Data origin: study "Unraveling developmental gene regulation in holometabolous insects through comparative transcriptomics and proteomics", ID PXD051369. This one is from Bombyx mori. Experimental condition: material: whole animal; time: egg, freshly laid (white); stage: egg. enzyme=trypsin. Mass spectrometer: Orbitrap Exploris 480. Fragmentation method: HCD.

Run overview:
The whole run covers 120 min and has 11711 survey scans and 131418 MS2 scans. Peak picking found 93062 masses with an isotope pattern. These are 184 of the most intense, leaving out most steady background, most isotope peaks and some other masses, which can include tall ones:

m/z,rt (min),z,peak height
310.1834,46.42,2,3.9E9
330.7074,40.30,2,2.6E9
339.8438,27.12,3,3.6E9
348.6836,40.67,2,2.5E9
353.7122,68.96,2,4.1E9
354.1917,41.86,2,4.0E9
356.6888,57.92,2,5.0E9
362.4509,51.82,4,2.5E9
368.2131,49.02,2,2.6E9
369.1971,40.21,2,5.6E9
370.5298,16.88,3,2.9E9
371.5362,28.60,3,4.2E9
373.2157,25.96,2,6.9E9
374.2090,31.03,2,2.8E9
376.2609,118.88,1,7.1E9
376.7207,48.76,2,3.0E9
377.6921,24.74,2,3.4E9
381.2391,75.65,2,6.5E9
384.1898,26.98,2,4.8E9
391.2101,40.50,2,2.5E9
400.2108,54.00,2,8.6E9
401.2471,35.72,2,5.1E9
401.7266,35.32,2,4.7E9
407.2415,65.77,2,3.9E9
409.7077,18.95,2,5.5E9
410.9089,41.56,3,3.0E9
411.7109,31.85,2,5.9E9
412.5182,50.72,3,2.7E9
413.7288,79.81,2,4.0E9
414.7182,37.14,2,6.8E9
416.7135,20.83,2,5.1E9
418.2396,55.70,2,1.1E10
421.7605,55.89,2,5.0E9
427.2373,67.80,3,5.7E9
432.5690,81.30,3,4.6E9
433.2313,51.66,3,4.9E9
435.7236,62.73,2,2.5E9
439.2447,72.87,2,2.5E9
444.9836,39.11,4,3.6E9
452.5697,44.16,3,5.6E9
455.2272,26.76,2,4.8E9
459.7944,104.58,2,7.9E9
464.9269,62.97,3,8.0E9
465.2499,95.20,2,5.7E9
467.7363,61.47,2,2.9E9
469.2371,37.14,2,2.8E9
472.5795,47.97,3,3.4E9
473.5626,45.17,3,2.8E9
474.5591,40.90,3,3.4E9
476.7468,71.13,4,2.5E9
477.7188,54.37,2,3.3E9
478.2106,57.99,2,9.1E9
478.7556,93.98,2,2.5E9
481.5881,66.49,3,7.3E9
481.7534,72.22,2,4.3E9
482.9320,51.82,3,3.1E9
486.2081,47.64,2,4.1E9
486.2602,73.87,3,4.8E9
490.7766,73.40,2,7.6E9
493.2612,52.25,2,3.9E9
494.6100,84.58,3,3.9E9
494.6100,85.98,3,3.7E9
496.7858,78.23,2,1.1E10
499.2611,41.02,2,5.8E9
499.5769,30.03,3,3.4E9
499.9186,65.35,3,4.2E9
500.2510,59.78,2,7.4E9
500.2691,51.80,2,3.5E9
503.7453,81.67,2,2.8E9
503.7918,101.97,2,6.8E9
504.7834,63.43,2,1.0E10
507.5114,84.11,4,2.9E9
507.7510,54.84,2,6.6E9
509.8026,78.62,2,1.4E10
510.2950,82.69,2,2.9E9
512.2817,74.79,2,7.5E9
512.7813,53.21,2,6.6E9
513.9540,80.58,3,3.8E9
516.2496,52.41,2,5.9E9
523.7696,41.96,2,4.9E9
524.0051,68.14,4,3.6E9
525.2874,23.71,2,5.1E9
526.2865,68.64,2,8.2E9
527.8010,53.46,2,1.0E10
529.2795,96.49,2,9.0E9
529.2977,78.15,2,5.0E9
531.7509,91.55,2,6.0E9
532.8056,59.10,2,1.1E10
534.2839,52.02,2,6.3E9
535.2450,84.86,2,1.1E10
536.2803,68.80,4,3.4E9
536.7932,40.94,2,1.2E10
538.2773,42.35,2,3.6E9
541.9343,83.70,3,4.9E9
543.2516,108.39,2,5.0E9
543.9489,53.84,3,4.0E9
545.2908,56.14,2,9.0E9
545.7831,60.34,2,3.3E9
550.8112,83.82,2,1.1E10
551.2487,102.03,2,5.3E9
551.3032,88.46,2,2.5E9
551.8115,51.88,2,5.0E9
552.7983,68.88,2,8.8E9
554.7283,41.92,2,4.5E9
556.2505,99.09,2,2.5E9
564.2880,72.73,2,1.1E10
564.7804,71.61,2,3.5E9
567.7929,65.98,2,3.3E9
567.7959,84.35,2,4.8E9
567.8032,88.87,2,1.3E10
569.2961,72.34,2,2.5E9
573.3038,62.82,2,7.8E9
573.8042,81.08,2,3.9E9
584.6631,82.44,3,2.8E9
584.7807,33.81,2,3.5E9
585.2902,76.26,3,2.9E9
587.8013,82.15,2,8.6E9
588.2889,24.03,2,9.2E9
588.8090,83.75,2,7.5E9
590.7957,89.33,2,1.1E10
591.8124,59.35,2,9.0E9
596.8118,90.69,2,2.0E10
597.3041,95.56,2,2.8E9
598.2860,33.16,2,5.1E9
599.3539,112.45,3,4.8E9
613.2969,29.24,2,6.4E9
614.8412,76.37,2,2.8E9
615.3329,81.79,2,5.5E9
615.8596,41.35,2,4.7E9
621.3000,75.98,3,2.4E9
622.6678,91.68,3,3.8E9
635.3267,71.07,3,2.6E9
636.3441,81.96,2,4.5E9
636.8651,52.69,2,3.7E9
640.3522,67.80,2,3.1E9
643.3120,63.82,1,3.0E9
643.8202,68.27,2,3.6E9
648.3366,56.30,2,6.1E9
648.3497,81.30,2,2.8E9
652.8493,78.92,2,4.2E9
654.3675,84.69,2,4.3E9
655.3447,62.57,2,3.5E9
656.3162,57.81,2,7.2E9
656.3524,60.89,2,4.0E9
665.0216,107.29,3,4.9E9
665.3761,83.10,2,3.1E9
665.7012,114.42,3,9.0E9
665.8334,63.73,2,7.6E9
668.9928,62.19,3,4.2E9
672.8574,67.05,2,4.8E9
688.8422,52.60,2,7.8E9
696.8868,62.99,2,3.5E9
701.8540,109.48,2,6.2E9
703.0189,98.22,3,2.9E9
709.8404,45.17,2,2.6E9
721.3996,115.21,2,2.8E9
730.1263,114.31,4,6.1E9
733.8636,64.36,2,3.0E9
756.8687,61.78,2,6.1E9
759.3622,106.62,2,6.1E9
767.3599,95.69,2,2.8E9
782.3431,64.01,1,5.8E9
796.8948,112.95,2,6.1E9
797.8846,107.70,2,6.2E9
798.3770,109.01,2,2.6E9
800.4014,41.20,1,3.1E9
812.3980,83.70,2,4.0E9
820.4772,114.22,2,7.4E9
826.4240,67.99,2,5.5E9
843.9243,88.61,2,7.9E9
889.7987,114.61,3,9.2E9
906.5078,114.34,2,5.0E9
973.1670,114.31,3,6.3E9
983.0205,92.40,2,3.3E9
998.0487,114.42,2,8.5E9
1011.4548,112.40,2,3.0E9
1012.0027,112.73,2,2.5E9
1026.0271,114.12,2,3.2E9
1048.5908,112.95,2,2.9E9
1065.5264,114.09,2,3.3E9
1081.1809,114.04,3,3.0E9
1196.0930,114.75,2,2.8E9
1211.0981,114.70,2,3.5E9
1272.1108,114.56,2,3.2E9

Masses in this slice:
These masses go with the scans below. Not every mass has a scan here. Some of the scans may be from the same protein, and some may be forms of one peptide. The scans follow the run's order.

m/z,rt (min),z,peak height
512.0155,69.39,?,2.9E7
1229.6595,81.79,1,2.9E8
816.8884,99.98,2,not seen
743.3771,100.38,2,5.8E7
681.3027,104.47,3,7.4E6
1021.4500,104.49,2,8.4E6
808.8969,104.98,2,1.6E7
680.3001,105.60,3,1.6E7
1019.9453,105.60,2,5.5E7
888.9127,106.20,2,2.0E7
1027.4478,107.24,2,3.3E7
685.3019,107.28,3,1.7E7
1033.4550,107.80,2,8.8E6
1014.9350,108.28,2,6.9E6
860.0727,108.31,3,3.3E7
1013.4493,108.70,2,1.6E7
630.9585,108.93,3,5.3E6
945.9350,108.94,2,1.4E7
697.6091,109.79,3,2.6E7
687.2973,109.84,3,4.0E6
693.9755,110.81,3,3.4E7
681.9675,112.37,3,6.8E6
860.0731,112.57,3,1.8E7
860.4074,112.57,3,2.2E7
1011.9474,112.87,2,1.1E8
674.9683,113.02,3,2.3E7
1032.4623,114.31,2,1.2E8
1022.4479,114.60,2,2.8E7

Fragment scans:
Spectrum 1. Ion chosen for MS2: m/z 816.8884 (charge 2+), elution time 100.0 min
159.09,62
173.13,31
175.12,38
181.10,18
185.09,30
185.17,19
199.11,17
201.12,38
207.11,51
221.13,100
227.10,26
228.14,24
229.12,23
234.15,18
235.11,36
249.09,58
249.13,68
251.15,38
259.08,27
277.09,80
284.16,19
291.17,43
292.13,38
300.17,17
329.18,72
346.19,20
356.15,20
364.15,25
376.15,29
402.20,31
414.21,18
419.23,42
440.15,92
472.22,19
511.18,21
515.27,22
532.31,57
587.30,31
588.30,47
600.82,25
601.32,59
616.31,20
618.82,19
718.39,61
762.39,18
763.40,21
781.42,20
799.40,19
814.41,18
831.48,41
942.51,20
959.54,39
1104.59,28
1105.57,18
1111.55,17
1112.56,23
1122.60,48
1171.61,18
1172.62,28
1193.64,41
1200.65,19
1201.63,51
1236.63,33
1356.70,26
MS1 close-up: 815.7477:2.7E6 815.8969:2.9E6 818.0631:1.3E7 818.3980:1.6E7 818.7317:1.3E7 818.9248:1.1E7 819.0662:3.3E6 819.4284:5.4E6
Candidates, best first:
  M(ox)EYAYQLWLQGSK: 90%
Source protein: Low molecular mass lipoprotein 3 (LP3, Q00802) (or a close relative)
Peaks accounted for: y2 (234.15); y3 (291.17); y4 (419.23); y5 (532.31); y6 (718.39); y7 (831.48); y8 (959.54); y9 (1122.60); y10 (1193.64); y11 (1356.70); b2 (277.09); b3 (440.15); b4 (511.18); y4-NH3 (402.20); y8-NH3 (942.51); y9-H2O (1104.59); y9-NH3 (1105.57); b2-H2O (259.08); b3-CH4SO (376.15); a2 (249.09); internal YA-CO (207.11); internal YA (235.11); internal YQ (292.13); internal LW (300.17); internal EYA (364.15); W immonium (159.09)

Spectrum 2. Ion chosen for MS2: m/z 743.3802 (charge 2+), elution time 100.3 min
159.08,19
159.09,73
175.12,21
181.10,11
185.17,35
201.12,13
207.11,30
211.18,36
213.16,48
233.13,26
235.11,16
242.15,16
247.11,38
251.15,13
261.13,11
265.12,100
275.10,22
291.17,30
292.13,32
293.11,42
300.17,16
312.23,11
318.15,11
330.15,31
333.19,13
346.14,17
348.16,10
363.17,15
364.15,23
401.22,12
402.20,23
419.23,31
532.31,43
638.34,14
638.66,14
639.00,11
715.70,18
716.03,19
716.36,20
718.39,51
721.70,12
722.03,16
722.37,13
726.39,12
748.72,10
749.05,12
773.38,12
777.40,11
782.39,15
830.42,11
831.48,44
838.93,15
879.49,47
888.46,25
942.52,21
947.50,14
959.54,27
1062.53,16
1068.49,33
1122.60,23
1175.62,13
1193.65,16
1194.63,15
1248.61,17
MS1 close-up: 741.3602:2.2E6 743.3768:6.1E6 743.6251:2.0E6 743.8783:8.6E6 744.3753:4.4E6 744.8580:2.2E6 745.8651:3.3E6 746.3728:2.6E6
Relative to scan 1, the neutral mass is about 147.02 Da lighter. The peaks in common include scan 1's y3, y4, y5, y6, y7, y8, y9 and y10.
Candidates, best first:
  EYAYQLWLQGSK: 99%
Source protein: Low molecular mass lipoprotein 3 (LP3, Q00802) (or a close relative)
Peaks accounted for: y3 (291.17); y4 (419.23); y5 (532.31); y6 (718.39); y7 (831.48); y8 (959.54); y9 (1122.60); y10 (1193.65); b2 (293.11); b3 (364.15); y4-H2O (401.22); y4-NH3 (402.20); y8-NH3 (942.52); b2-H2O (275.10); b3-H2O (346.14); a2 (265.12); internal YA-CO (207.11); internal YA (235.11); internal QL (242.15); internal YQ (292.13); internal LW (300.17); internal AYQ (363.17); W immonium (159.09)

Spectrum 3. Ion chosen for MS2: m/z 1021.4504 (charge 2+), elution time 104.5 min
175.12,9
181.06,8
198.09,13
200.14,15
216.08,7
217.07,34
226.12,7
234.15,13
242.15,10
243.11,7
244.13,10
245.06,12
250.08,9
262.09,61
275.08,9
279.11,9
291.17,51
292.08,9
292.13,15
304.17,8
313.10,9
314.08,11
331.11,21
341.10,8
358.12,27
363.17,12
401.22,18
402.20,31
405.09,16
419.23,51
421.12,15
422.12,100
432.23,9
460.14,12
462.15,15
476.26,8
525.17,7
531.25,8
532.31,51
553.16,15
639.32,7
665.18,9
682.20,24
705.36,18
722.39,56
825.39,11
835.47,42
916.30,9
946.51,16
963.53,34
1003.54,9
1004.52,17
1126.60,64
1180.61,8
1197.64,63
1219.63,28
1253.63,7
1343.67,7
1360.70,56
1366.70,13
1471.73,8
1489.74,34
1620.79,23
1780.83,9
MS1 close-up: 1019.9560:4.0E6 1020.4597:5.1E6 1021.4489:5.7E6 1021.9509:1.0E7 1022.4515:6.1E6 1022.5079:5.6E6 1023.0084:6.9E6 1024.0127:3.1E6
Compared with scan 1, this peptide measures about 409.12 Da heavier. Recurring here: scan 1's y2, y3, y4 and y5.
Candidates, best first:
  M(ox)NC(cam)MEYAYQLW(kyn)LQGSK: 90%
Source protein: Low molecular mass lipoprotein 3 (LP3, Q00802) (or a close relative)
Peaks accounted for: y2 (234.15); y3 (291.17); y4 (419.23); y5 (532.31); y6 (722.39); y7 (835.47); y8 (963.53); y9 (1126.60); y10 (1197.64); y11 (1360.70); y12 (1489.74); y13 (1620.79); y14 (1780.83); b2 (262.09); b3 (422.12); b4 (553.16); b5 (682.20); b7 (916.30); y4-H2O (401.22); y4-NH3 (402.20); y6-NH3 (705.36); y8-NH3 (946.51); y10-NH3 (1180.61); y11-NH3 (1343.67); y12-H2O (1471.73); b2-CH4SO (198.09); b2-NH3 (245.06); b3-CH4SO (358.12); b3-NH3 (405.09); b5-NH3 (665.18); a4 (525.17); internal QL (242.15); internal NC(cam) (275.08); internal C(cam)M (292.08); internal YQ (292.13); internal LW(kyn) (304.17); internal AYQ (363.17); internal C(cam)ME (421.12); internal QLW(kyn) (432.23); internal AYQL (476.26)

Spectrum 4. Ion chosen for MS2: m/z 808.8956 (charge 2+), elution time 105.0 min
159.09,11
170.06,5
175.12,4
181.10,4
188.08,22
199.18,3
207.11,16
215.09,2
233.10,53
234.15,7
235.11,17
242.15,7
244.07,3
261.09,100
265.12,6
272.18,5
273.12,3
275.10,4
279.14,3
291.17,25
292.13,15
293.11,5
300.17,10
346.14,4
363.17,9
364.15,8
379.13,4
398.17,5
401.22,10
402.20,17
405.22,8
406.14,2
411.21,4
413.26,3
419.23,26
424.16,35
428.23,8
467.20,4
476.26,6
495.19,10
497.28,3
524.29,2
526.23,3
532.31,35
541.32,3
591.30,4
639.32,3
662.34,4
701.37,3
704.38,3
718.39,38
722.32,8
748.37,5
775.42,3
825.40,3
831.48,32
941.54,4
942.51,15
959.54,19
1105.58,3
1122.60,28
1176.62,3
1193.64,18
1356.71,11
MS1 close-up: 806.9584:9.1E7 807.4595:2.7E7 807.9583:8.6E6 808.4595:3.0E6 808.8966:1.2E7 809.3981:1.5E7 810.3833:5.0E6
Compared with scan 1, this peptide measures about 15.99 Da lighter. The peaks in common include that scan's y4, y5, y6, y7, y8, y9, y10 and y11. Moved by the same mass: that scan's b3 to 424.16, b4 to 495.19.
Candidates, best first:
  MEYAYQLWLQGSK: 99%
Source protein: Low molecular mass lipoprotein 3 (LP3, Q00802) (or a close relative)
Peaks accounted for: y2 (234.15); y3 (291.17); y4 (419.23); y5 (532.31); y6 (718.39); y7 (831.48); y8 (959.54); y9 (1122.60); y10 (1193.64); y11 (1356.71); b2 (261.09); b3 (424.16); b4 (495.19); y4-H2O (401.22); y4-NH3 (402.20); y6-NH3 (701.37); y8-NH3 (942.51); y9-NH3 (1105.58); y10-NH3 (1176.62); b3-H2O (406.14); a2 (233.10); a4 (467.20); internal YA-CO (207.11); internal YA (235.11); internal QL (242.15); internal LW-CO (272.18); internal QGS (273.12); internal YQ (292.13); internal LW (300.17); internal EYA-H2O (346.14); internal AYQ (363.17); internal EYA (364.15); internal YAY (398.17); internal YQL (405.22); internal QLW (428.23); internal AYQL (476.26); internal YAYQ (526.23); internal QLWL (541.32); internal YQLW (591.30); W immonium (159.09)

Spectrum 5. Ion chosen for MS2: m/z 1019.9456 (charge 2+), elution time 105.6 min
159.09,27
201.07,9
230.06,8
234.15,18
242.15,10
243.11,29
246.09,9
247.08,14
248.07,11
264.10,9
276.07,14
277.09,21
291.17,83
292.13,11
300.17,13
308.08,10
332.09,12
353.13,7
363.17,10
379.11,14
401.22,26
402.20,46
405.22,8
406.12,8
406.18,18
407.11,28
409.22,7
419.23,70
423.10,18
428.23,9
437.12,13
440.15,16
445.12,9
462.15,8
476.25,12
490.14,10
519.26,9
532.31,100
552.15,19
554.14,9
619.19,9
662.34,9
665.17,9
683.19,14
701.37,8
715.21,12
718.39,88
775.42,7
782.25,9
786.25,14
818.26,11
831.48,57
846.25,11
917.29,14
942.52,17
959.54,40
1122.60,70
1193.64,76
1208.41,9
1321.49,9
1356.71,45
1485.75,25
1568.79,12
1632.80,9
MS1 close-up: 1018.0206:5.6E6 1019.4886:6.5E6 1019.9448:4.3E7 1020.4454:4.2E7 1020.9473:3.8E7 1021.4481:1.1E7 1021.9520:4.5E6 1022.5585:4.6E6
Compared with scan 3, the neutral mass is about 3.01 Da lighter. Recurring here: scan 3's y2, y3, y4 and y5.
Candidates, best first:
  MN(deam)C(cam)M(ox)EYAYQLWLQGSK: 95%
Source protein: Low molecular mass lipoprotein 3 (LP3, Q00802) (or a close relative)
Peaks accounted for: y2 (234.15); y3 (291.17); y4 (419.23); y5 (532.31); y6 (718.39); y7 (831.48); y8 (959.54); y9 (1122.60); y10 (1193.64); y11 (1356.71); y12 (1485.75); y13 (1632.80); b2 (247.08); b3 (407.11); b4 (554.14); b5 (683.19); b6 (846.25); b7 (917.29); b9 (1208.41); y4-H2O (401.22); y4-NH3 (402.20); y6-NH3 (701.37); y8-NH3 (942.52); y13-CH4SO (1568.79); b4-CH4SO (490.14); b5-CH4SO (619.19); b5-H2O (665.17); b6-CH4SO (782.25); a3 (379.11); a6 (818.26); internal QL (242.15); internal N(deam)C(cam)-CO (248.07); internal N(deam)C(cam) (276.07); internal M(ox)E (277.09); internal YQ (292.13); internal LW (300.17); internal C(cam)M(ox) (308.08); internal AYQ (363.17); internal YQL (405.22); internal N(deam)C(cam)M(ox) (423.10); internal QLW (428.23); internal C(cam)M(ox)E (437.12); internal M(ox)EY (440.15); internal AYQL (476.25); internal N(deam)C(cam)M(ox)E (552.15); W immonium (159.09)

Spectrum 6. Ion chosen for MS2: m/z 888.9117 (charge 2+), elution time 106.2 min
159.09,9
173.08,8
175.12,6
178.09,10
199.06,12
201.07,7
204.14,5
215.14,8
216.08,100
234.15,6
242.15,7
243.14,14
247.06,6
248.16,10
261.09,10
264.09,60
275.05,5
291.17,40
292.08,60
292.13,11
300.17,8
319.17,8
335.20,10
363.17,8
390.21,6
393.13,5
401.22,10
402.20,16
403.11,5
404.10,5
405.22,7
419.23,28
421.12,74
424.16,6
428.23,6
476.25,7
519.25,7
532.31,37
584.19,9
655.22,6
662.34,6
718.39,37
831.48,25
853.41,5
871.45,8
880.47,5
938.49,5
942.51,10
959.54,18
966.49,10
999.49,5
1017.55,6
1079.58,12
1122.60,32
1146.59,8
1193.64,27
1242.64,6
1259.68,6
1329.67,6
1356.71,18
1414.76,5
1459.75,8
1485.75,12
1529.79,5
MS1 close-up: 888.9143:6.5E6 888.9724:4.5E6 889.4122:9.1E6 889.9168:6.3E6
Against scan 4, this peptide measures about 160.03 Da heavier. Recurring here: scan 4's y4, y5, y6, y7, y8, y9, y10 and y11. Shifted by that mass: scan 4's b2 to 421.12 (b3 here), b3 to 584.19 (b4 here), b4 to 655.22 (b5 here).
Candidates, best first:
  C(cam)MEYAYQLWLQGSK: 99%
Source protein: Low molecular mass lipoprotein 3 (LP3, Q00802) (or a close relative)
Peaks accounted for: y2 (234.15); y3 (291.17); y4 (419.23); y5 (532.31); y6 (718.39); y7 (831.48); y8 (959.54); y9 (1122.60); y10 (1193.64); y11 (1356.71); y12 (1485.75); b2 (292.08); b3 (421.12); b4 (584.19); b5 (655.22); y4-H2O (401.22); y4-NH3 (402.20); y8-NH3 (942.51); b3-H2O (403.11); a2 (264.09); a3 (393.13); internal QL (242.15); internal ME (261.09); internal YQ (292.13); internal LW (300.17); internal AYQ (363.17); internal YQL (405.22); internal MEY (424.16); internal QLW (428.23); internal AYQL (476.25); W immonium (159.09)

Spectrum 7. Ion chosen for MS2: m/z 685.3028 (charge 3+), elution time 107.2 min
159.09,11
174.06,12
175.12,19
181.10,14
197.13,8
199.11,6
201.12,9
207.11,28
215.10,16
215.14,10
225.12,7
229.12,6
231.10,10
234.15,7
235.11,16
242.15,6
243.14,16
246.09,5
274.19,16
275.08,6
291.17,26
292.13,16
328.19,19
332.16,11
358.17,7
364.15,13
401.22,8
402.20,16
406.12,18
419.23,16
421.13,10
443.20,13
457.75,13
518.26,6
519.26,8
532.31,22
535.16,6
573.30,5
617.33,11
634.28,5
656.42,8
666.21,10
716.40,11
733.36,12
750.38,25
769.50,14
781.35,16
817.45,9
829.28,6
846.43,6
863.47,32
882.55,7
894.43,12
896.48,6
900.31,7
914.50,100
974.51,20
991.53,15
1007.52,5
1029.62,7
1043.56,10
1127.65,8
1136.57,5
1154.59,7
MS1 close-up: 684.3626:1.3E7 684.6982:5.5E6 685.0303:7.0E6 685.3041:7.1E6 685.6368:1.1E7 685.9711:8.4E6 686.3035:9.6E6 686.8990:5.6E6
Relative to scan 6, this peptide measures about 277.08 Da heavier. The peaks in common include that scan's y2, y3, y4 and y5.
Candidates, best first:
  MNC(cam)MEYAYQLW(diox)LQGSK: 90%
Source protein: Low molecular mass lipoprotein 3 (LP3, Q00802) (or a close relative)
Peaks accounted for: y2 (234.15); y3 (291.17); y4 (419.23); y5 (532.31); y6 (750.38); y7 (863.47); y8 (991.53); y9 (1154.59); b2 (246.09); b3 (406.12); b5 (666.21); b7 (900.31); y4-H2O (401.22); y4-NH3 (402.20); y6-NH3 (733.36); y8-NH3 (974.51); internal EYA (364.15); internal C(cam)ME (421.13); W immonium (159.09)

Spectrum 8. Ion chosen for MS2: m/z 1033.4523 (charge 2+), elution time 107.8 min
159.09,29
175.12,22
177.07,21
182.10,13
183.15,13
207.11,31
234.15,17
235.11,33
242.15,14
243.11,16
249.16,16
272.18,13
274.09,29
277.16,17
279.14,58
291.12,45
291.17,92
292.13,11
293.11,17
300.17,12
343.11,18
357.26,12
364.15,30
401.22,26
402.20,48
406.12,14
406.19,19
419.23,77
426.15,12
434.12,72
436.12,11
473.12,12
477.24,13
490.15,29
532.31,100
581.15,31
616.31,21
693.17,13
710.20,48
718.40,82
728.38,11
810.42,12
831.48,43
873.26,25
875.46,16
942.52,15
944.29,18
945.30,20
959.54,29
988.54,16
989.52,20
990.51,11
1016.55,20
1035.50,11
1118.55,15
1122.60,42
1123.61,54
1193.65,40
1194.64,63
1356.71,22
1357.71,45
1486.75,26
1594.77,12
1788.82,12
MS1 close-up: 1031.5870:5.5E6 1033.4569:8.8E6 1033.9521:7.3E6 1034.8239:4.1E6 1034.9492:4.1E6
Compared with scan 3, the neutral mass is about 24.00 Da heavier. Recurring here: that scan's y2, y3, y4 and y5.
Candidates, best first:
  (fo)-MNC(cam)M(ox)EYAYQLWLQGSK: 90%
Source protein: Low molecular mass lipoprotein 3 (LP3, Q00802) (or a close relative)
Peaks accounted for: y2 (234.15); y3 (291.17); y4 (419.23); y5 (532.31); y6 (718.40); y7 (831.48); y8 (959.54); y9 (1122.60); y10 (1193.65); y11 (1356.71); b2 (274.09); b3 (434.12); b4 (581.15); b5 (710.20); b6 (873.26); y4-H2O (401.22); y4-NH3 (402.20); b5-NH3 (693.17); a3 (406.12); internal YA-CO (207.11); internal YA (235.11); internal QL (242.15); internal YQ (292.13); internal EY (293.11); internal LW (300.17); internal EYA (364.15); W immonium (159.09); y9 iso1 (1123.61)

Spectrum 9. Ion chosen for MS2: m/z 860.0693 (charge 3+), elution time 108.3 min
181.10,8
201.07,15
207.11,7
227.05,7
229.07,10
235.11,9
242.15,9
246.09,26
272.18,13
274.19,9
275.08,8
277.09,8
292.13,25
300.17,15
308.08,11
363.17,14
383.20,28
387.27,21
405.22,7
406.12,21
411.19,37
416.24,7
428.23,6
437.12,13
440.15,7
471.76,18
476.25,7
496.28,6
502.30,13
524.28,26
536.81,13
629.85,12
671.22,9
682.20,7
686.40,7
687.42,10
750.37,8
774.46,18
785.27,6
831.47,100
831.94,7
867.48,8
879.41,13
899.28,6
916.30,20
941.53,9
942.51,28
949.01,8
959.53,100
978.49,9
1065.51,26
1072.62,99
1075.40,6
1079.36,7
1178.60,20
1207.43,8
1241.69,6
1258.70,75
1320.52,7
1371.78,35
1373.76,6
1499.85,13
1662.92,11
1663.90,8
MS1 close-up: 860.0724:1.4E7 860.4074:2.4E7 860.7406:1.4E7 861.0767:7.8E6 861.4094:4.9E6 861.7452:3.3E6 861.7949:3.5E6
Against scan 3, the neutral mass is about 536.30 Da heavier. Recurring here: scan 3's b5 and b7. Moved by the same mass: scan 3's y6 to 1258.70 (y10 here), y7 to 1371.78 (y11 here), y8 to 1499.85 (y12 here), y9 to 1662.92 (y13 here).
Candidates, best first:
  MNC(cam)M(ox)EYAYQLWLQGSK(cam)DIVR: 90%
Source protein: Low molecular mass lipoprotein 3 (LP3, Q00802) (or a close relative)
Peaks accounted for: y2 (274.19); y3 (387.27); y4 (502.30); y5 (687.42); y6 (774.46); y7 (831.47); y7(2+) (416.24); y8 (959.53); y9 (1072.62); y9(2+) (536.81); y10 (1258.70); y10(2+) (629.85); y11 (1371.78); y11(2+) (686.40); y12 (1499.85); y13 (1662.92); y14(2+) (867.48); y15(2+) (949.01); b2 (246.09); b3 (406.12); b5 (682.20); b7 (916.30); b8 (1079.36); b9 (1207.43); b10 (1320.52); y8-H2O (941.53); y8-NH3 (942.51); y8-NH3(2+) (471.76); b2-NH3 (229.07); b7-NH3 (899.28); internal YA-CO (207.11); internal YA (235.11); internal QL (242.15); internal LW-CO (272.18); internal M(ox)E (277.09); internal YQ (292.13); internal LW (300.17); internal C(cam)M(ox) (308.08); internal AYQ (363.17); internal YQL (405.22); internal QLW (428.23); internal C(cam)M(ox)E (437.12); internal M(ox)EY (440.15); internal AYQL (476.25)

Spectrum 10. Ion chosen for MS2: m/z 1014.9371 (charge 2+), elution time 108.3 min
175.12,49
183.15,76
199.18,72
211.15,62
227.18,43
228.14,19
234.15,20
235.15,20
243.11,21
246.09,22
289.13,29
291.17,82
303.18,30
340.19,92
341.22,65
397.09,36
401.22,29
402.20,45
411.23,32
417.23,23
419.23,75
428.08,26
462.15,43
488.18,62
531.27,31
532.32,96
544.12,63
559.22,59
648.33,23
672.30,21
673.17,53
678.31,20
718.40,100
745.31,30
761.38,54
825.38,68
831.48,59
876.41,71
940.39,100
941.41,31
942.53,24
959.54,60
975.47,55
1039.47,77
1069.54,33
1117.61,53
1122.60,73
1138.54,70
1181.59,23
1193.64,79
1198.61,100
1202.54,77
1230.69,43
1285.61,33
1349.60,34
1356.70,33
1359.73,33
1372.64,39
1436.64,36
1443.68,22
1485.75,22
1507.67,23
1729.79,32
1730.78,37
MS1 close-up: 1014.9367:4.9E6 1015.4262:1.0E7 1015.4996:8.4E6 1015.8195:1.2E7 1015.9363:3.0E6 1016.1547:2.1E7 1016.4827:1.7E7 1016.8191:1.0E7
Relative to scan 5, this peptide measures about 10.02 Da lighter. The peaks in common include scan 5's y5, y6, y7, y8, y9, y10, y11 and y12. Shifted by that mass: scan 5's b3 to 397.09, b4 to 544.12, b5 to 673.17.
Candidates, best first:
  MNC(triox)M(ox)EYAYQLWLQGSK: 90%
Source protein: Low molecular mass lipoprotein 3 (LP3, Q00802) (or a close relative)
Peaks accounted for: y2 (234.15); y3 (291.17); y4 (419.23); y5 (532.32); y6 (718.40); y7 (831.48); y8 (959.54); y9 (1122.60); y10 (1193.64); y11 (1356.70); y12 (1485.75); b2 (246.09); b3 (397.09); b4 (544.12); b5 (673.17); y4-H2O (401.22); y4-NH3 (402.20); internal C(triox)M(ox)E (428.08)

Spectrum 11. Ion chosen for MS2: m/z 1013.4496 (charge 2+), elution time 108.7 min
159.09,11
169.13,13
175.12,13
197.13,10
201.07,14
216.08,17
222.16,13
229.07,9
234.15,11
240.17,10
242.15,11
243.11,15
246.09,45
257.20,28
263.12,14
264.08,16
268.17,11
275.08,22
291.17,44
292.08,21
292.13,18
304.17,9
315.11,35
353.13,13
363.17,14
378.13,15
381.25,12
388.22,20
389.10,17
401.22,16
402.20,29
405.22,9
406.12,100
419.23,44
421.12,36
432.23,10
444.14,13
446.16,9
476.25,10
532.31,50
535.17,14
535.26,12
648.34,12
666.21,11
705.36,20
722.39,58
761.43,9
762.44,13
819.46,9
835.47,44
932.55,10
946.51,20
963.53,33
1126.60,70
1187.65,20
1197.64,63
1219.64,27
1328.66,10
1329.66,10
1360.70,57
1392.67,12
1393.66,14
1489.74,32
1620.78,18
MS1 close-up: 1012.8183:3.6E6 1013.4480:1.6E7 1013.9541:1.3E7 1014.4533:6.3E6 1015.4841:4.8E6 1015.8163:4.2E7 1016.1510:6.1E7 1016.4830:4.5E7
Compared with scan 3, the neutral mass is about 16.00 Da lighter. The peaks in common include scan 3's y6, y7, y8, y9, y10, y11, y12 and y13. Moved by the same mass: that scan's b2 to 246.09, b3 to 406.12, b5 to 666.21.
Candidates, best first:
  MNC(cam)MEYAYQLW(kyn)LQGSK: 90%
Source protein: Low molecular mass lipoprotein 3 (LP3, Q00802) (or a close relative)
Peaks accounted for: y2 (234.15); y3 (291.17); y4 (419.23); y5 (532.31); y6 (722.39); y7 (835.47); y8 (963.53); y9 (1126.60); y10 (1197.64); y11 (1360.70); y12 (1489.74); y13 (1620.78); b2 (246.09); b3 (406.12); b5 (666.21); y4-H2O (401.22); y4-NH3 (402.20); y6-NH3 (705.36); y8-NH3 (946.51); b2-NH3 (229.07); b3-NH3 (389.10); a3 (378.13); internal QL (242.15); internal C(cam)M-CO (264.08); internal NC(cam) (275.08); internal C(cam)M (292.08); internal YQ (292.13); internal LW(kyn) (304.17); internal AYQ (363.17); internal YQL (405.22); internal C(cam)ME (421.12); internal QLW(kyn) (432.23); internal AYQL (476.25); internal NC(cam)ME (535.17); W immonium (159.09)

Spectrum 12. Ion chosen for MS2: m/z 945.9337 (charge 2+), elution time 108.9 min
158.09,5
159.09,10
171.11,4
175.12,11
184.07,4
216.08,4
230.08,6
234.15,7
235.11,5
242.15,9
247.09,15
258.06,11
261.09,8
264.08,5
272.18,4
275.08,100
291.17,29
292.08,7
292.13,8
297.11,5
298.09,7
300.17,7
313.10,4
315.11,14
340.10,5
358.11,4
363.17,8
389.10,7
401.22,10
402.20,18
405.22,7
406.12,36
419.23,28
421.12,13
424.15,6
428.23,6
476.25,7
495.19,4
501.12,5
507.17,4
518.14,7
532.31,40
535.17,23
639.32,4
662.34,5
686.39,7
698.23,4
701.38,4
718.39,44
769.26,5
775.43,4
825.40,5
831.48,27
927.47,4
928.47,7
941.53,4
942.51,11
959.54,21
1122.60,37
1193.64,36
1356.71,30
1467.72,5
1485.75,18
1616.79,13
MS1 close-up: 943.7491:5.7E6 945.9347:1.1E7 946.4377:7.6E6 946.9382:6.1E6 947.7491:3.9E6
Relative to scan 6, the neutral mass is about 114.04 Da heavier. The peaks in common include that scan's y5, y6, y7, y8, y9, y10, y11 and y12. Moved by the same mass: scan 6's b2 to 406.12 (b3 here), b3 to 535.17 (b4 here), b4 to 698.23 (b5 here).
Candidates, best first:
  NC(cam)MEYAYQLWLQGSK: 99%
Source protein: Low molecular mass lipoprotein 3 (LP3, Q00802) (or a close relative)
Peaks accounted for: y2 (234.15); y3 (291.17); y4 (419.23); y5 (532.31); y6 (718.39); y7 (831.48); y8 (959.54); y9 (1122.60); y10 (1193.64); y11 (1356.71); y12 (1485.75); y13 (1616.79); b2 (275.08); b3 (406.12); b4 (535.17); b5 (698.23); y4-H2O (401.22); y4-NH3 (402.20); y8-H2O (941.53); y8-NH3 (942.51); b2-NH3 (258.06); b3-NH3 (389.10); b4-NH3 (518.14); a2 (247.09); a4 (507.17); internal YA (235.11); internal QL (242.15); internal ME (261.09); internal C(cam)M-CO (264.08); internal LW-CO (272.18); internal C(cam)M (292.08); internal YQ (292.13); internal LW (300.17); internal AYQ (363.17); internal YQL (405.22); internal C(cam)ME (421.12); internal MEY (424.15); internal QLW (428.23); internal AYQL (476.25); internal MEYA (495.19); W immonium (159.09)

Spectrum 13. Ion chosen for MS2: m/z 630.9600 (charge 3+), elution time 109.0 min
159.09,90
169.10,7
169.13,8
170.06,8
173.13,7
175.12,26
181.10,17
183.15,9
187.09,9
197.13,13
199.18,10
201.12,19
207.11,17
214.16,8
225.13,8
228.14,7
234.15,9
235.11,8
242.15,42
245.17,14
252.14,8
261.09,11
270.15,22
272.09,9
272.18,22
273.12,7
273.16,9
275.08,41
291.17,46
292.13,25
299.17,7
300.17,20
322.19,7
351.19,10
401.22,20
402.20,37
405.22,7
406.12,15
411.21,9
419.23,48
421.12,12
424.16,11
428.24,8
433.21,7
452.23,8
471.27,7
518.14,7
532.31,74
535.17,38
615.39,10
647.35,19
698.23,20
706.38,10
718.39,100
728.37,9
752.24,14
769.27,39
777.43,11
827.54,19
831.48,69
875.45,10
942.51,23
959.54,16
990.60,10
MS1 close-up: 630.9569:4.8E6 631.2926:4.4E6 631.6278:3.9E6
The same neutral mass as scan 12, at another charge and at about the same time. Shared peaks include scan 12's b5, y2, y3, y4, y5, y6, y7 and y8.
Candidates, best first:
  NC(cam)MEYAYQLWLQGSK: 99%
Source protein: Low molecular mass lipoprotein 3 (LP3, Q00802) (or a close relative)
Peaks accounted for: y2 (234.15); y3 (291.17); y4 (419.23); y5 (532.31); y6 (718.39); y7 (831.48); y8 (959.54); b2 (275.08); b3 (406.12); b4 (535.17); b5 (698.23); b6 (769.27); y3-H2O (273.16); y4-H2O (401.22); y4-NH3 (402.20); y6-NH3(2+) (351.19); y8-NH3 (942.51); y8-H2O(2+) (471.27); b4-NH3 (518.14); b6-NH3 (752.24); internal YA-CO (207.11); internal QL-CO (214.16); internal YA (235.11); internal QL (242.15); internal ME (261.09); internal LW-CO (272.18); internal QGS (273.12); internal YQ (292.13); internal LQG (299.17); internal LW (300.17); internal YQL (405.22); internal C(cam)ME (421.12); internal MEY (424.16); internal QLW (428.24); W immonium (159.09)

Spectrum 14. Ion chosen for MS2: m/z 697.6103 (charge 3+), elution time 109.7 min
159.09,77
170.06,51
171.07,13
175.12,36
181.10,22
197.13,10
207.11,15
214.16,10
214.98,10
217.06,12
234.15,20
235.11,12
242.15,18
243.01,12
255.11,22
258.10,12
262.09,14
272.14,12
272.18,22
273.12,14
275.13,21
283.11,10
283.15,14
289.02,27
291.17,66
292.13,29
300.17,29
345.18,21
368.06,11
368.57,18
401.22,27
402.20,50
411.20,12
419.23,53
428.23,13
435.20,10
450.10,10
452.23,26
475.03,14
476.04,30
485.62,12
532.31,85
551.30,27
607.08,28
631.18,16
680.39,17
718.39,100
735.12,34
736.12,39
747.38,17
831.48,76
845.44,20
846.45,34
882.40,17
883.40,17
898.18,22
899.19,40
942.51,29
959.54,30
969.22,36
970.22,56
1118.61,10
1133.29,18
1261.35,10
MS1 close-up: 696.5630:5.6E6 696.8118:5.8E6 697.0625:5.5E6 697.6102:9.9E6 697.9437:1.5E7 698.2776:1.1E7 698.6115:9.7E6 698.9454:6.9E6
Against scan 8, this peptide measures about 24.92 Da heavier. The peaks in common include scan 8's y2, y3, y4, y5, y6, y7 and y8. Shifted by that mass: scan 8's b5 to 735.12, b6 to 898.18.
Candidates, best first:
  M(ox)NC(cam)MEYAYQLWLQGSK + an iron(III) ion in place of three protons (+52.911 Da) (site open): 85%
Source protein: Low molecular mass lipoprotein 3 (LP3, Q00802) (or a close relative)
Peaks accounted for: y2 (234.15); y3 (291.17); y4 (419.23); y5 (532.31); y6 (718.39); y7 (831.48); y8 (959.54); b2 (262.09); b5 (735.12); b6 (898.18); b7 (969.22); y4-H2O (401.22); y4-NH3 (402.20); y8-NH3 (942.51); internal YA-CO (207.11); internal QL-CO (214.16); internal YA (235.11); internal QL (242.15); internal QGS-H2O (255.11); internal LW-CO (272.18); internal QGS (273.12); internal YQ (292.13); internal LW (300.17); internal QLW (428.23); W immonium (159.09)

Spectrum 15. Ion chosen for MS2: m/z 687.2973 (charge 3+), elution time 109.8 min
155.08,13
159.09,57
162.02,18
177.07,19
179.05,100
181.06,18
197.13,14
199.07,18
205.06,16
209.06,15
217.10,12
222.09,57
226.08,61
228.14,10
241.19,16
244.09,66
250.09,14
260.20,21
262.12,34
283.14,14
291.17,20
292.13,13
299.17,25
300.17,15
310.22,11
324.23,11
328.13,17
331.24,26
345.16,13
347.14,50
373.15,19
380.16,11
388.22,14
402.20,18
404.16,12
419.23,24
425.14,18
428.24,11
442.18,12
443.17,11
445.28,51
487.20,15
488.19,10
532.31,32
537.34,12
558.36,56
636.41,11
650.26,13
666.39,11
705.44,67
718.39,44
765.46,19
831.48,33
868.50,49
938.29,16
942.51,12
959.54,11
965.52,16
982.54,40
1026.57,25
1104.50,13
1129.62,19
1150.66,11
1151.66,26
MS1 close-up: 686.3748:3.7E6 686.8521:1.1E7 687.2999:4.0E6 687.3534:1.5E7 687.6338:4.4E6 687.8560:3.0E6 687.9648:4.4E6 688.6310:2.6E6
Candidates, best first:
  MNC(cam)M(ox)EYAYQLWLQGSK plus a sodium ion in place of a proton (+21.982 Da), site not determined: 35%
  M(ox)NC(cam)MEYAYQLWLQGSK plus a sodium ion in place of a proton (+21.982 Da), site not determined: 5%
Too few site-determining ions to place the modification firmly.
Source protein: Low molecular mass lipoprotein 3 (LP3, Q00802) (or a close relative), if the peptide is right
Peaks accounted for (best match): y3 (291.17); y4 (419.23); y5 (532.31); y6 (718.39); y7 (831.48); y8 (959.54); b7 (938.29); y4-NH3 (402.20); y8-NH3 (942.51); W immonium (159.09)

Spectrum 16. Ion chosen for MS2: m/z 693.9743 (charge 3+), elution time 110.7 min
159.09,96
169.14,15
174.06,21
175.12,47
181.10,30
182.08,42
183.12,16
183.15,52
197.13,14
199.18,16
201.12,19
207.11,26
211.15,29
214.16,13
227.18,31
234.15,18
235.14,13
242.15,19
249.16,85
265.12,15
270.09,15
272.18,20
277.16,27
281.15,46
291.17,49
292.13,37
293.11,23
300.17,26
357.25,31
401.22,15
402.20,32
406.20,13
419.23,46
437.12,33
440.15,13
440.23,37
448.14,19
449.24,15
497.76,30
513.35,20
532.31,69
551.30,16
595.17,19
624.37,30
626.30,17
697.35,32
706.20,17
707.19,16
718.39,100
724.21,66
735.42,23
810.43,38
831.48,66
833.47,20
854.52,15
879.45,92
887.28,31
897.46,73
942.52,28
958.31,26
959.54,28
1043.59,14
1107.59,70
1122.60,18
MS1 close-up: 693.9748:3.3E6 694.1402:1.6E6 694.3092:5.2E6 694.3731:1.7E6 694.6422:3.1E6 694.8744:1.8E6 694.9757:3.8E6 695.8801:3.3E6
Relative to scan 14, the neutral mass is about 10.91 Da lighter. Recurring here: scan 14's y2, y3, y4, y5, y6, y7 and y8. Shifted by that mass: that scan's b5 to 724.21, b6 to 887.28.
Candidates, best first:
  (ac)-MNC(cam)M(ox)EYAYQLWLQGSK: 80%
Source protein: Low molecular mass lipoprotein 3 (LP3, Q00802) (or a close relative), if the peptide is right
Peaks accounted for: y2 (234.15); y3 (291.17); y4 (419.23); y5 (532.31); y6 (718.39); y7 (831.48); y8 (959.54); y9 (1122.60); b3 (448.14); b4 (595.17); b5 (724.21); b6 (887.28); y4-H2O (401.22); y4-NH3 (402.20); y8-NH3 (942.52); b2-H2O (270.09); b5-H2O (706.20); b5-NH3 (707.19); internal C(cam)M(ox)E (437.12); internal M(ox)EY (440.15); W immonium (159.09)

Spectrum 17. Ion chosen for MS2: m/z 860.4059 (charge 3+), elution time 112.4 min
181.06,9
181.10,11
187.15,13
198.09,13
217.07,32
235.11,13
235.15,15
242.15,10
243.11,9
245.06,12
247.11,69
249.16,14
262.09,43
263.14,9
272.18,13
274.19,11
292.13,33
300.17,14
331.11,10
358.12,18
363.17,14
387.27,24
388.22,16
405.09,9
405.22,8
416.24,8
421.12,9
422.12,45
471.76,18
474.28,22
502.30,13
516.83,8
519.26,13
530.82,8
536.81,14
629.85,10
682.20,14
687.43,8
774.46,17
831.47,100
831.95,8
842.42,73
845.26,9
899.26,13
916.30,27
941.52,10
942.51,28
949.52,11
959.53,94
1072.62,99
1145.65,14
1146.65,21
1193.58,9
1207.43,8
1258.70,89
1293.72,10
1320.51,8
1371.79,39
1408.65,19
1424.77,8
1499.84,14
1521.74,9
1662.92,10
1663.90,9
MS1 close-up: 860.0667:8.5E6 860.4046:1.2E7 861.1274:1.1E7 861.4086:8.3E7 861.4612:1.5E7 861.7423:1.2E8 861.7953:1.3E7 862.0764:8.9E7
Candidates, best first: none found

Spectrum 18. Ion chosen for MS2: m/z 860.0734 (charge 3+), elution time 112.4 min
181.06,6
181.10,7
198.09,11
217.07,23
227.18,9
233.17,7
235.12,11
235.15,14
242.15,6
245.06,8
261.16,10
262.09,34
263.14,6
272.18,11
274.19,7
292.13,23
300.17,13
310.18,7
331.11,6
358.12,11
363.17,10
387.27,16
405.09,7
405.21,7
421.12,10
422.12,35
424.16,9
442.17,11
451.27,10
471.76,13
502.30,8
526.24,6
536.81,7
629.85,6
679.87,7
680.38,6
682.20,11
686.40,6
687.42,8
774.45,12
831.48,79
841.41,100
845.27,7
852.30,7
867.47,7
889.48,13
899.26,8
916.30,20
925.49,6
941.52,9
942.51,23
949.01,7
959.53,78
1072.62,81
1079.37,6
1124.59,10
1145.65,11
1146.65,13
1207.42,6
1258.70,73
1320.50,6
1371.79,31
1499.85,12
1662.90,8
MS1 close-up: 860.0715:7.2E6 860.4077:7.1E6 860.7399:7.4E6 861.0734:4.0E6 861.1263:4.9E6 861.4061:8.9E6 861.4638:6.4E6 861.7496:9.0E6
The same precursor as scan 9, but 4 min later. A modification may sit on another residue here, which would move the fragments between the two sites. Shared peaks include that scan's y10, y10(2+), y11, y11(2+), y12, y13, y14(2+) and y15(2+).
Candidates, best first:
  M(ox)NC(cam)MEYAYQLWLQGSK(cam)DIVR: 90%
Source protein: Low molecular mass lipoprotein 3 (LP3, Q00802) (or a close relative)
Peaks accounted for: y2 (274.19); y3 (387.27); y4 (502.30); y5 (687.42); y6 (774.45); y7 (831.48); y8 (959.53); y9 (1072.62); y9(2+) (536.81); y10 (1258.70); y10(2+) (629.85); y11 (1371.79); y11(2+) (686.40); y12 (1499.85); y13 (1662.90); y14(2+) (867.47); y15(2+) (949.01); b2 (262.09); b3 (422.12); b5 (682.20); b6 (845.27); b7 (916.30); b8 (1079.37); b9 (1207.42); b10 (1320.50); y8-H2O (941.52); y8-NH3 (942.51); y8-NH3(2+) (471.76); b2-CH4SO (198.09); b2-NH3 (245.06); b3-CH4SO (358.12); b3-NH3 (405.09); internal QL (242.15); internal LW-CO (272.18); internal YQ (292.13); internal LW (300.17); internal AYQ (363.17); internal YQL (405.21); internal C(cam)ME (421.12); internal YAYQ (526.24)

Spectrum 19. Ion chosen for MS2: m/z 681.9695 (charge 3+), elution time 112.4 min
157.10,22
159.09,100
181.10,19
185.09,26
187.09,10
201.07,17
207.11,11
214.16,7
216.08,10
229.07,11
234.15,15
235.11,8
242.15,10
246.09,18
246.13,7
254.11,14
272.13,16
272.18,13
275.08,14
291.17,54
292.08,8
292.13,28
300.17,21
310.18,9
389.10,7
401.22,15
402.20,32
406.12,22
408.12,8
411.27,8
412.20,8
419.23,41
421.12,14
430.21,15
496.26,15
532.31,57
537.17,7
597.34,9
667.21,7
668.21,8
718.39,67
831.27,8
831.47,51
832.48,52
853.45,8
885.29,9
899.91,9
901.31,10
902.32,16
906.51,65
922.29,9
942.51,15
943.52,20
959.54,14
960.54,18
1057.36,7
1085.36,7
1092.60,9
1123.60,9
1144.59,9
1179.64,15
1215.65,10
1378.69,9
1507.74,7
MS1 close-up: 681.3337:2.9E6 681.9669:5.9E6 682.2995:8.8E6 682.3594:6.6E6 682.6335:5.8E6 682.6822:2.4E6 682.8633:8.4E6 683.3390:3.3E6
Against scan 7, the neutral mass is about 10.00 Da lighter. The peaks in common include scan 7's b2, b3, y2, y3, y4 and y5.
Candidates, best first:
  MNC(cam)MEYAYQLWLQGSK and a sodium ion in place of a proton (+21.982 Da), position not fixed by the fragments: 90%
Source protein: Low molecular mass lipoprotein 3 (LP3, Q00802) (or a close relative)
Peaks accounted for: y2 (234.15); y3 (291.17); y4 (419.23); y5 (532.31); y6 (718.39); y7 (831.47); y8 (959.54); y12 (1507.74); y14(2+) (899.91); b2 (246.09); b3 (406.12); b4 (537.17); b7 (922.29); b8 (1085.36); y4-H2O (401.22); y4-NH3 (402.20); y8-NH3 (942.51); b2-NH3 (229.07); b3-NH3 (389.10); a8 (1057.36); internal YA-CO (207.11); internal QL-CO (214.16); internal YA (235.11); internal QL (242.15); internal LW-CO (272.18); internal C(cam)M (292.08); internal YQ (292.13); internal LW (300.17); W immonium (159.09); y7 iso1 (832.48)

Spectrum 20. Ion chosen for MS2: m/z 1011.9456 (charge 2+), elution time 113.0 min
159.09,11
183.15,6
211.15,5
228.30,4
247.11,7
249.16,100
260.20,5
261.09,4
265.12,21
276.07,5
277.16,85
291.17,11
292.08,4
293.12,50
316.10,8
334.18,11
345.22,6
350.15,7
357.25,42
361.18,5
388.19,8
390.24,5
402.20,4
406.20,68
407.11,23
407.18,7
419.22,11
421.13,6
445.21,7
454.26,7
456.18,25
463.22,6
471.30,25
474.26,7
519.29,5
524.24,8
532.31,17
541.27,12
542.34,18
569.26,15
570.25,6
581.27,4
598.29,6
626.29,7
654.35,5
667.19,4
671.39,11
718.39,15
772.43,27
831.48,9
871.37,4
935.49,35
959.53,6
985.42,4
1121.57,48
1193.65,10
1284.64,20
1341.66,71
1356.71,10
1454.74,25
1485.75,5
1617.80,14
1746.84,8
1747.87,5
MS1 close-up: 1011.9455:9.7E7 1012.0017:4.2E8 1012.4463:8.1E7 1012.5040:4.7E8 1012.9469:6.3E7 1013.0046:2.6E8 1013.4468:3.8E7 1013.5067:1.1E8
Relative to scan 5, this peptide measures about 16.00 Da lighter. The peaks in common include scan 5's y4, y5, y6, y7, y8, y10, y11 and y12. Moved by the same mass: scan 5's b5 to 667.19.
Candidates, best first:
  MN(deam)C(cam)MEYAYQLWLQGSK: 90%
Source protein: Low molecular mass lipoprotein 3 (LP3, Q00802) (or a close relative)
Peaks accounted for: y3 (291.17); y4 (419.22); y5 (532.31); y6 (718.39); y7 (831.48); y8 (959.53); y10 (1193.65); y11 (1356.71); y12 (1485.75); b3 (407.11); b5 (667.19); y4-NH3 (402.20); W immonium (159.09)

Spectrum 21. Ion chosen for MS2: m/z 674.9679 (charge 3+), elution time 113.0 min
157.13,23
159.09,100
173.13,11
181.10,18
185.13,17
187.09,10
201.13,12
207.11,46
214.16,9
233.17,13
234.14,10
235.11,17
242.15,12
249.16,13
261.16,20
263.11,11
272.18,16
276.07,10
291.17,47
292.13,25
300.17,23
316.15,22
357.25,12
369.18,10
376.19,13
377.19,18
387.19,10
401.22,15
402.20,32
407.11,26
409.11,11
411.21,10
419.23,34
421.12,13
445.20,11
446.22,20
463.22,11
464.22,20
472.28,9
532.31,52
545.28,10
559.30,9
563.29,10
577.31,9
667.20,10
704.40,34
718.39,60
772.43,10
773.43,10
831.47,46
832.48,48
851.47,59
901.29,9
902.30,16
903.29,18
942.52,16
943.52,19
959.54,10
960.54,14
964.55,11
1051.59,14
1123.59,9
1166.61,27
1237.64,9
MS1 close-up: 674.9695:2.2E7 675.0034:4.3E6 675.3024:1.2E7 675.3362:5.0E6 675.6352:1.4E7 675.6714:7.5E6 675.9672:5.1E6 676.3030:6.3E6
The same neutral mass as scan 20, at another charge and at about the same time. The peaks in common include that scan's b3, b5, y3, y4, y5, y6, y7 and y8.
Candidates, best first:
  MN(deam)C(cam)MEYAYQLWLQGSK: 98%
Source protein: Low molecular mass lipoprotein 3 (LP3, Q00802) (or a close relative)
Peaks accounted for: y2 (234.14); y3 (291.17); y4 (419.23); y5 (532.31); y6 (718.39); y7 (831.47); y8 (959.54); b3 (407.11); b5 (667.20); b7 (901.29); y4-H2O (401.22); y4-NH3 (402.20); y8-NH3 (942.52); internal C(cam)ME (421.12); W immonium (159.09); y7 iso1 (832.48)

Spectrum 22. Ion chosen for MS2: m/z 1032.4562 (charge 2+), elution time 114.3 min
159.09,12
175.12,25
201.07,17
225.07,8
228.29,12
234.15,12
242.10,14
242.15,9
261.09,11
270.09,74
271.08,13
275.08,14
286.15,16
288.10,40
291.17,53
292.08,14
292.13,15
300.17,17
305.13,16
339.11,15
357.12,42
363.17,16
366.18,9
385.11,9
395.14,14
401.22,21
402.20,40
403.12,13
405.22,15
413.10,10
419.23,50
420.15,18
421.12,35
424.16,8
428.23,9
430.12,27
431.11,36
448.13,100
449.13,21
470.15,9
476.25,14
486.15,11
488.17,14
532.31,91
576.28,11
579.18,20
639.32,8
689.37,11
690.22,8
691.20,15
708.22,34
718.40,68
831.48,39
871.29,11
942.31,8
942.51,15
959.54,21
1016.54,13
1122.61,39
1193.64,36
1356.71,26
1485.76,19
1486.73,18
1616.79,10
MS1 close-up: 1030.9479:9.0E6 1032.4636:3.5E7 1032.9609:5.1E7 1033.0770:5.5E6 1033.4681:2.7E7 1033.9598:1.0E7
Candidates, best first: no confident match

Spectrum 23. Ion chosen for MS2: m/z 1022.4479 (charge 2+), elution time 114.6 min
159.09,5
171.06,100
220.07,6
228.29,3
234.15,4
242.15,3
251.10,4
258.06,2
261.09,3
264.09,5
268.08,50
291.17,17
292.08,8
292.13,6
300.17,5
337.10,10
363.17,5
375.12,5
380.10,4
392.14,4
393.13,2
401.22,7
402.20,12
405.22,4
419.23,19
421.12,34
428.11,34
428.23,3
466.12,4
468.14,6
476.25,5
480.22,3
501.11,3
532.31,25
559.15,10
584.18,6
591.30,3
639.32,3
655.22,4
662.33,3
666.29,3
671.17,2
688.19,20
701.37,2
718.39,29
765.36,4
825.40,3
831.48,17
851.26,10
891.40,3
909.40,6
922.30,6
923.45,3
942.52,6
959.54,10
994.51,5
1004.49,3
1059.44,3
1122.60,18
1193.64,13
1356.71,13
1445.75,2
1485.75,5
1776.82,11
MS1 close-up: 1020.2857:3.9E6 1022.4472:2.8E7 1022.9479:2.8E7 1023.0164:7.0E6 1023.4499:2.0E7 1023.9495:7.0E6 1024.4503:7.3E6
Candidates, best first: unidentified

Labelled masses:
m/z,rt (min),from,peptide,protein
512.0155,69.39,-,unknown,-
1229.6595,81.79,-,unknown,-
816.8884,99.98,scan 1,M(ox)EYAYQLWLQGSK,LP3 (or a close relative)
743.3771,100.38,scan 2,EYAYQLWLQGSK,LP3 (or a close relative)
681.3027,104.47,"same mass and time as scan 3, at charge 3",M(ox)NC(cam)MEYAYQLW(kyn)LQGSK,LP3 (or a close relative)
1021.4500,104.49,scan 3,M(ox)NC(cam)MEYAYQLW(kyn)LQGSK,LP3 (or a close relative)
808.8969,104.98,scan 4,MEYAYQLWLQGSK,LP3 (or a close relative)
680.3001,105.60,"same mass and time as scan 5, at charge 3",MN(deam)C(cam)M(ox)EYAYQLWLQGSK,LP3 (or a close relative)
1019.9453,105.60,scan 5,MN(deam)C(cam)M(ox)EYAYQLWLQGSK,LP3 (or a close relative)
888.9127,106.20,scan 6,C(cam)MEYAYQLWLQGSK,LP3 (or a close relative)
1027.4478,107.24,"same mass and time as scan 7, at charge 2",MNC(cam)MEYAYQLW(diox)LQGSK,LP3 (or a close relative)
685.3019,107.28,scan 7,MNC(cam)MEYAYQLW(diox)LQGSK,LP3 (or a close relative)
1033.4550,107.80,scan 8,(fo)-MNC(cam)M(ox)EYAYQLWLQGSK,LP3 (or a close relative)
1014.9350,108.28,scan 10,MNC(triox)M(ox)EYAYQLWLQGSK,LP3 (or a close relative)
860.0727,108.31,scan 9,MNC(cam)M(ox)EYAYQLWLQGSK(cam)DIVR,LP3 (or a close relative)
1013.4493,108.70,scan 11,MNC(cam)MEYAYQLW(kyn)LQGSK,LP3 (or a close relative)
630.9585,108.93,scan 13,NC(cam)MEYAYQLWLQGSK,LP3 (or a close relative)
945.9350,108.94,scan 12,NC(cam)MEYAYQLWLQGSK,LP3 (or a close relative)
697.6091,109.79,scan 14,M(ox)NC(cam)MEYAYQLWLQGSK with an iron(III) ion in place of three protons (+52.911 Da); the site is not settled,LP3 (or a close relative)
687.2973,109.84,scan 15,"MNC(cam)M(ox)EYAYQLWLQGSK plus a sodium ion in place of a proton (+21.982 Da), site not determined (only a guess)","LP3 (or a close relative), if the peptide is right"
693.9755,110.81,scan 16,(ac)-MNC(cam)M(ox)EYAYQLWLQGSK (uncertain),"LP3 (or a close relative), if the peptide is right"
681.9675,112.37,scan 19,"MNC(cam)MEYAYQLWLQGSK, carrying a sodium ion in place of a proton (+21.982 Da) at an undetermined site",LP3 (or a close relative)
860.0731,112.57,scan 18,M(ox)NC(cam)MEYAYQLWLQGSK(cam)DIVR,LP3 (or a close relative)
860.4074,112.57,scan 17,unknown,-
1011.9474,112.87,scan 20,MN(deam)C(cam)MEYAYQLWLQGSK,LP3 (or a close relative)
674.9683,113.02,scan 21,MN(deam)C(cam)MEYAYQLWLQGSK,LP3 (or a close relative)
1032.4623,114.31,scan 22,unknown,-
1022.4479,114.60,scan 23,unknown,-

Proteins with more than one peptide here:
- Scans 1, 2, 3, 4, 5, 6, 7, 8, 9, 10, 11, 12, 13, 14, 18, 19, 20 and 21: 6 peptides of Low molecular mass lipoprotein 3 (LP3, Q00802). These scans cover residues 72-91 of its 256 residues. Each could also come from a close relative. Scans 15 and 16 may belong here too.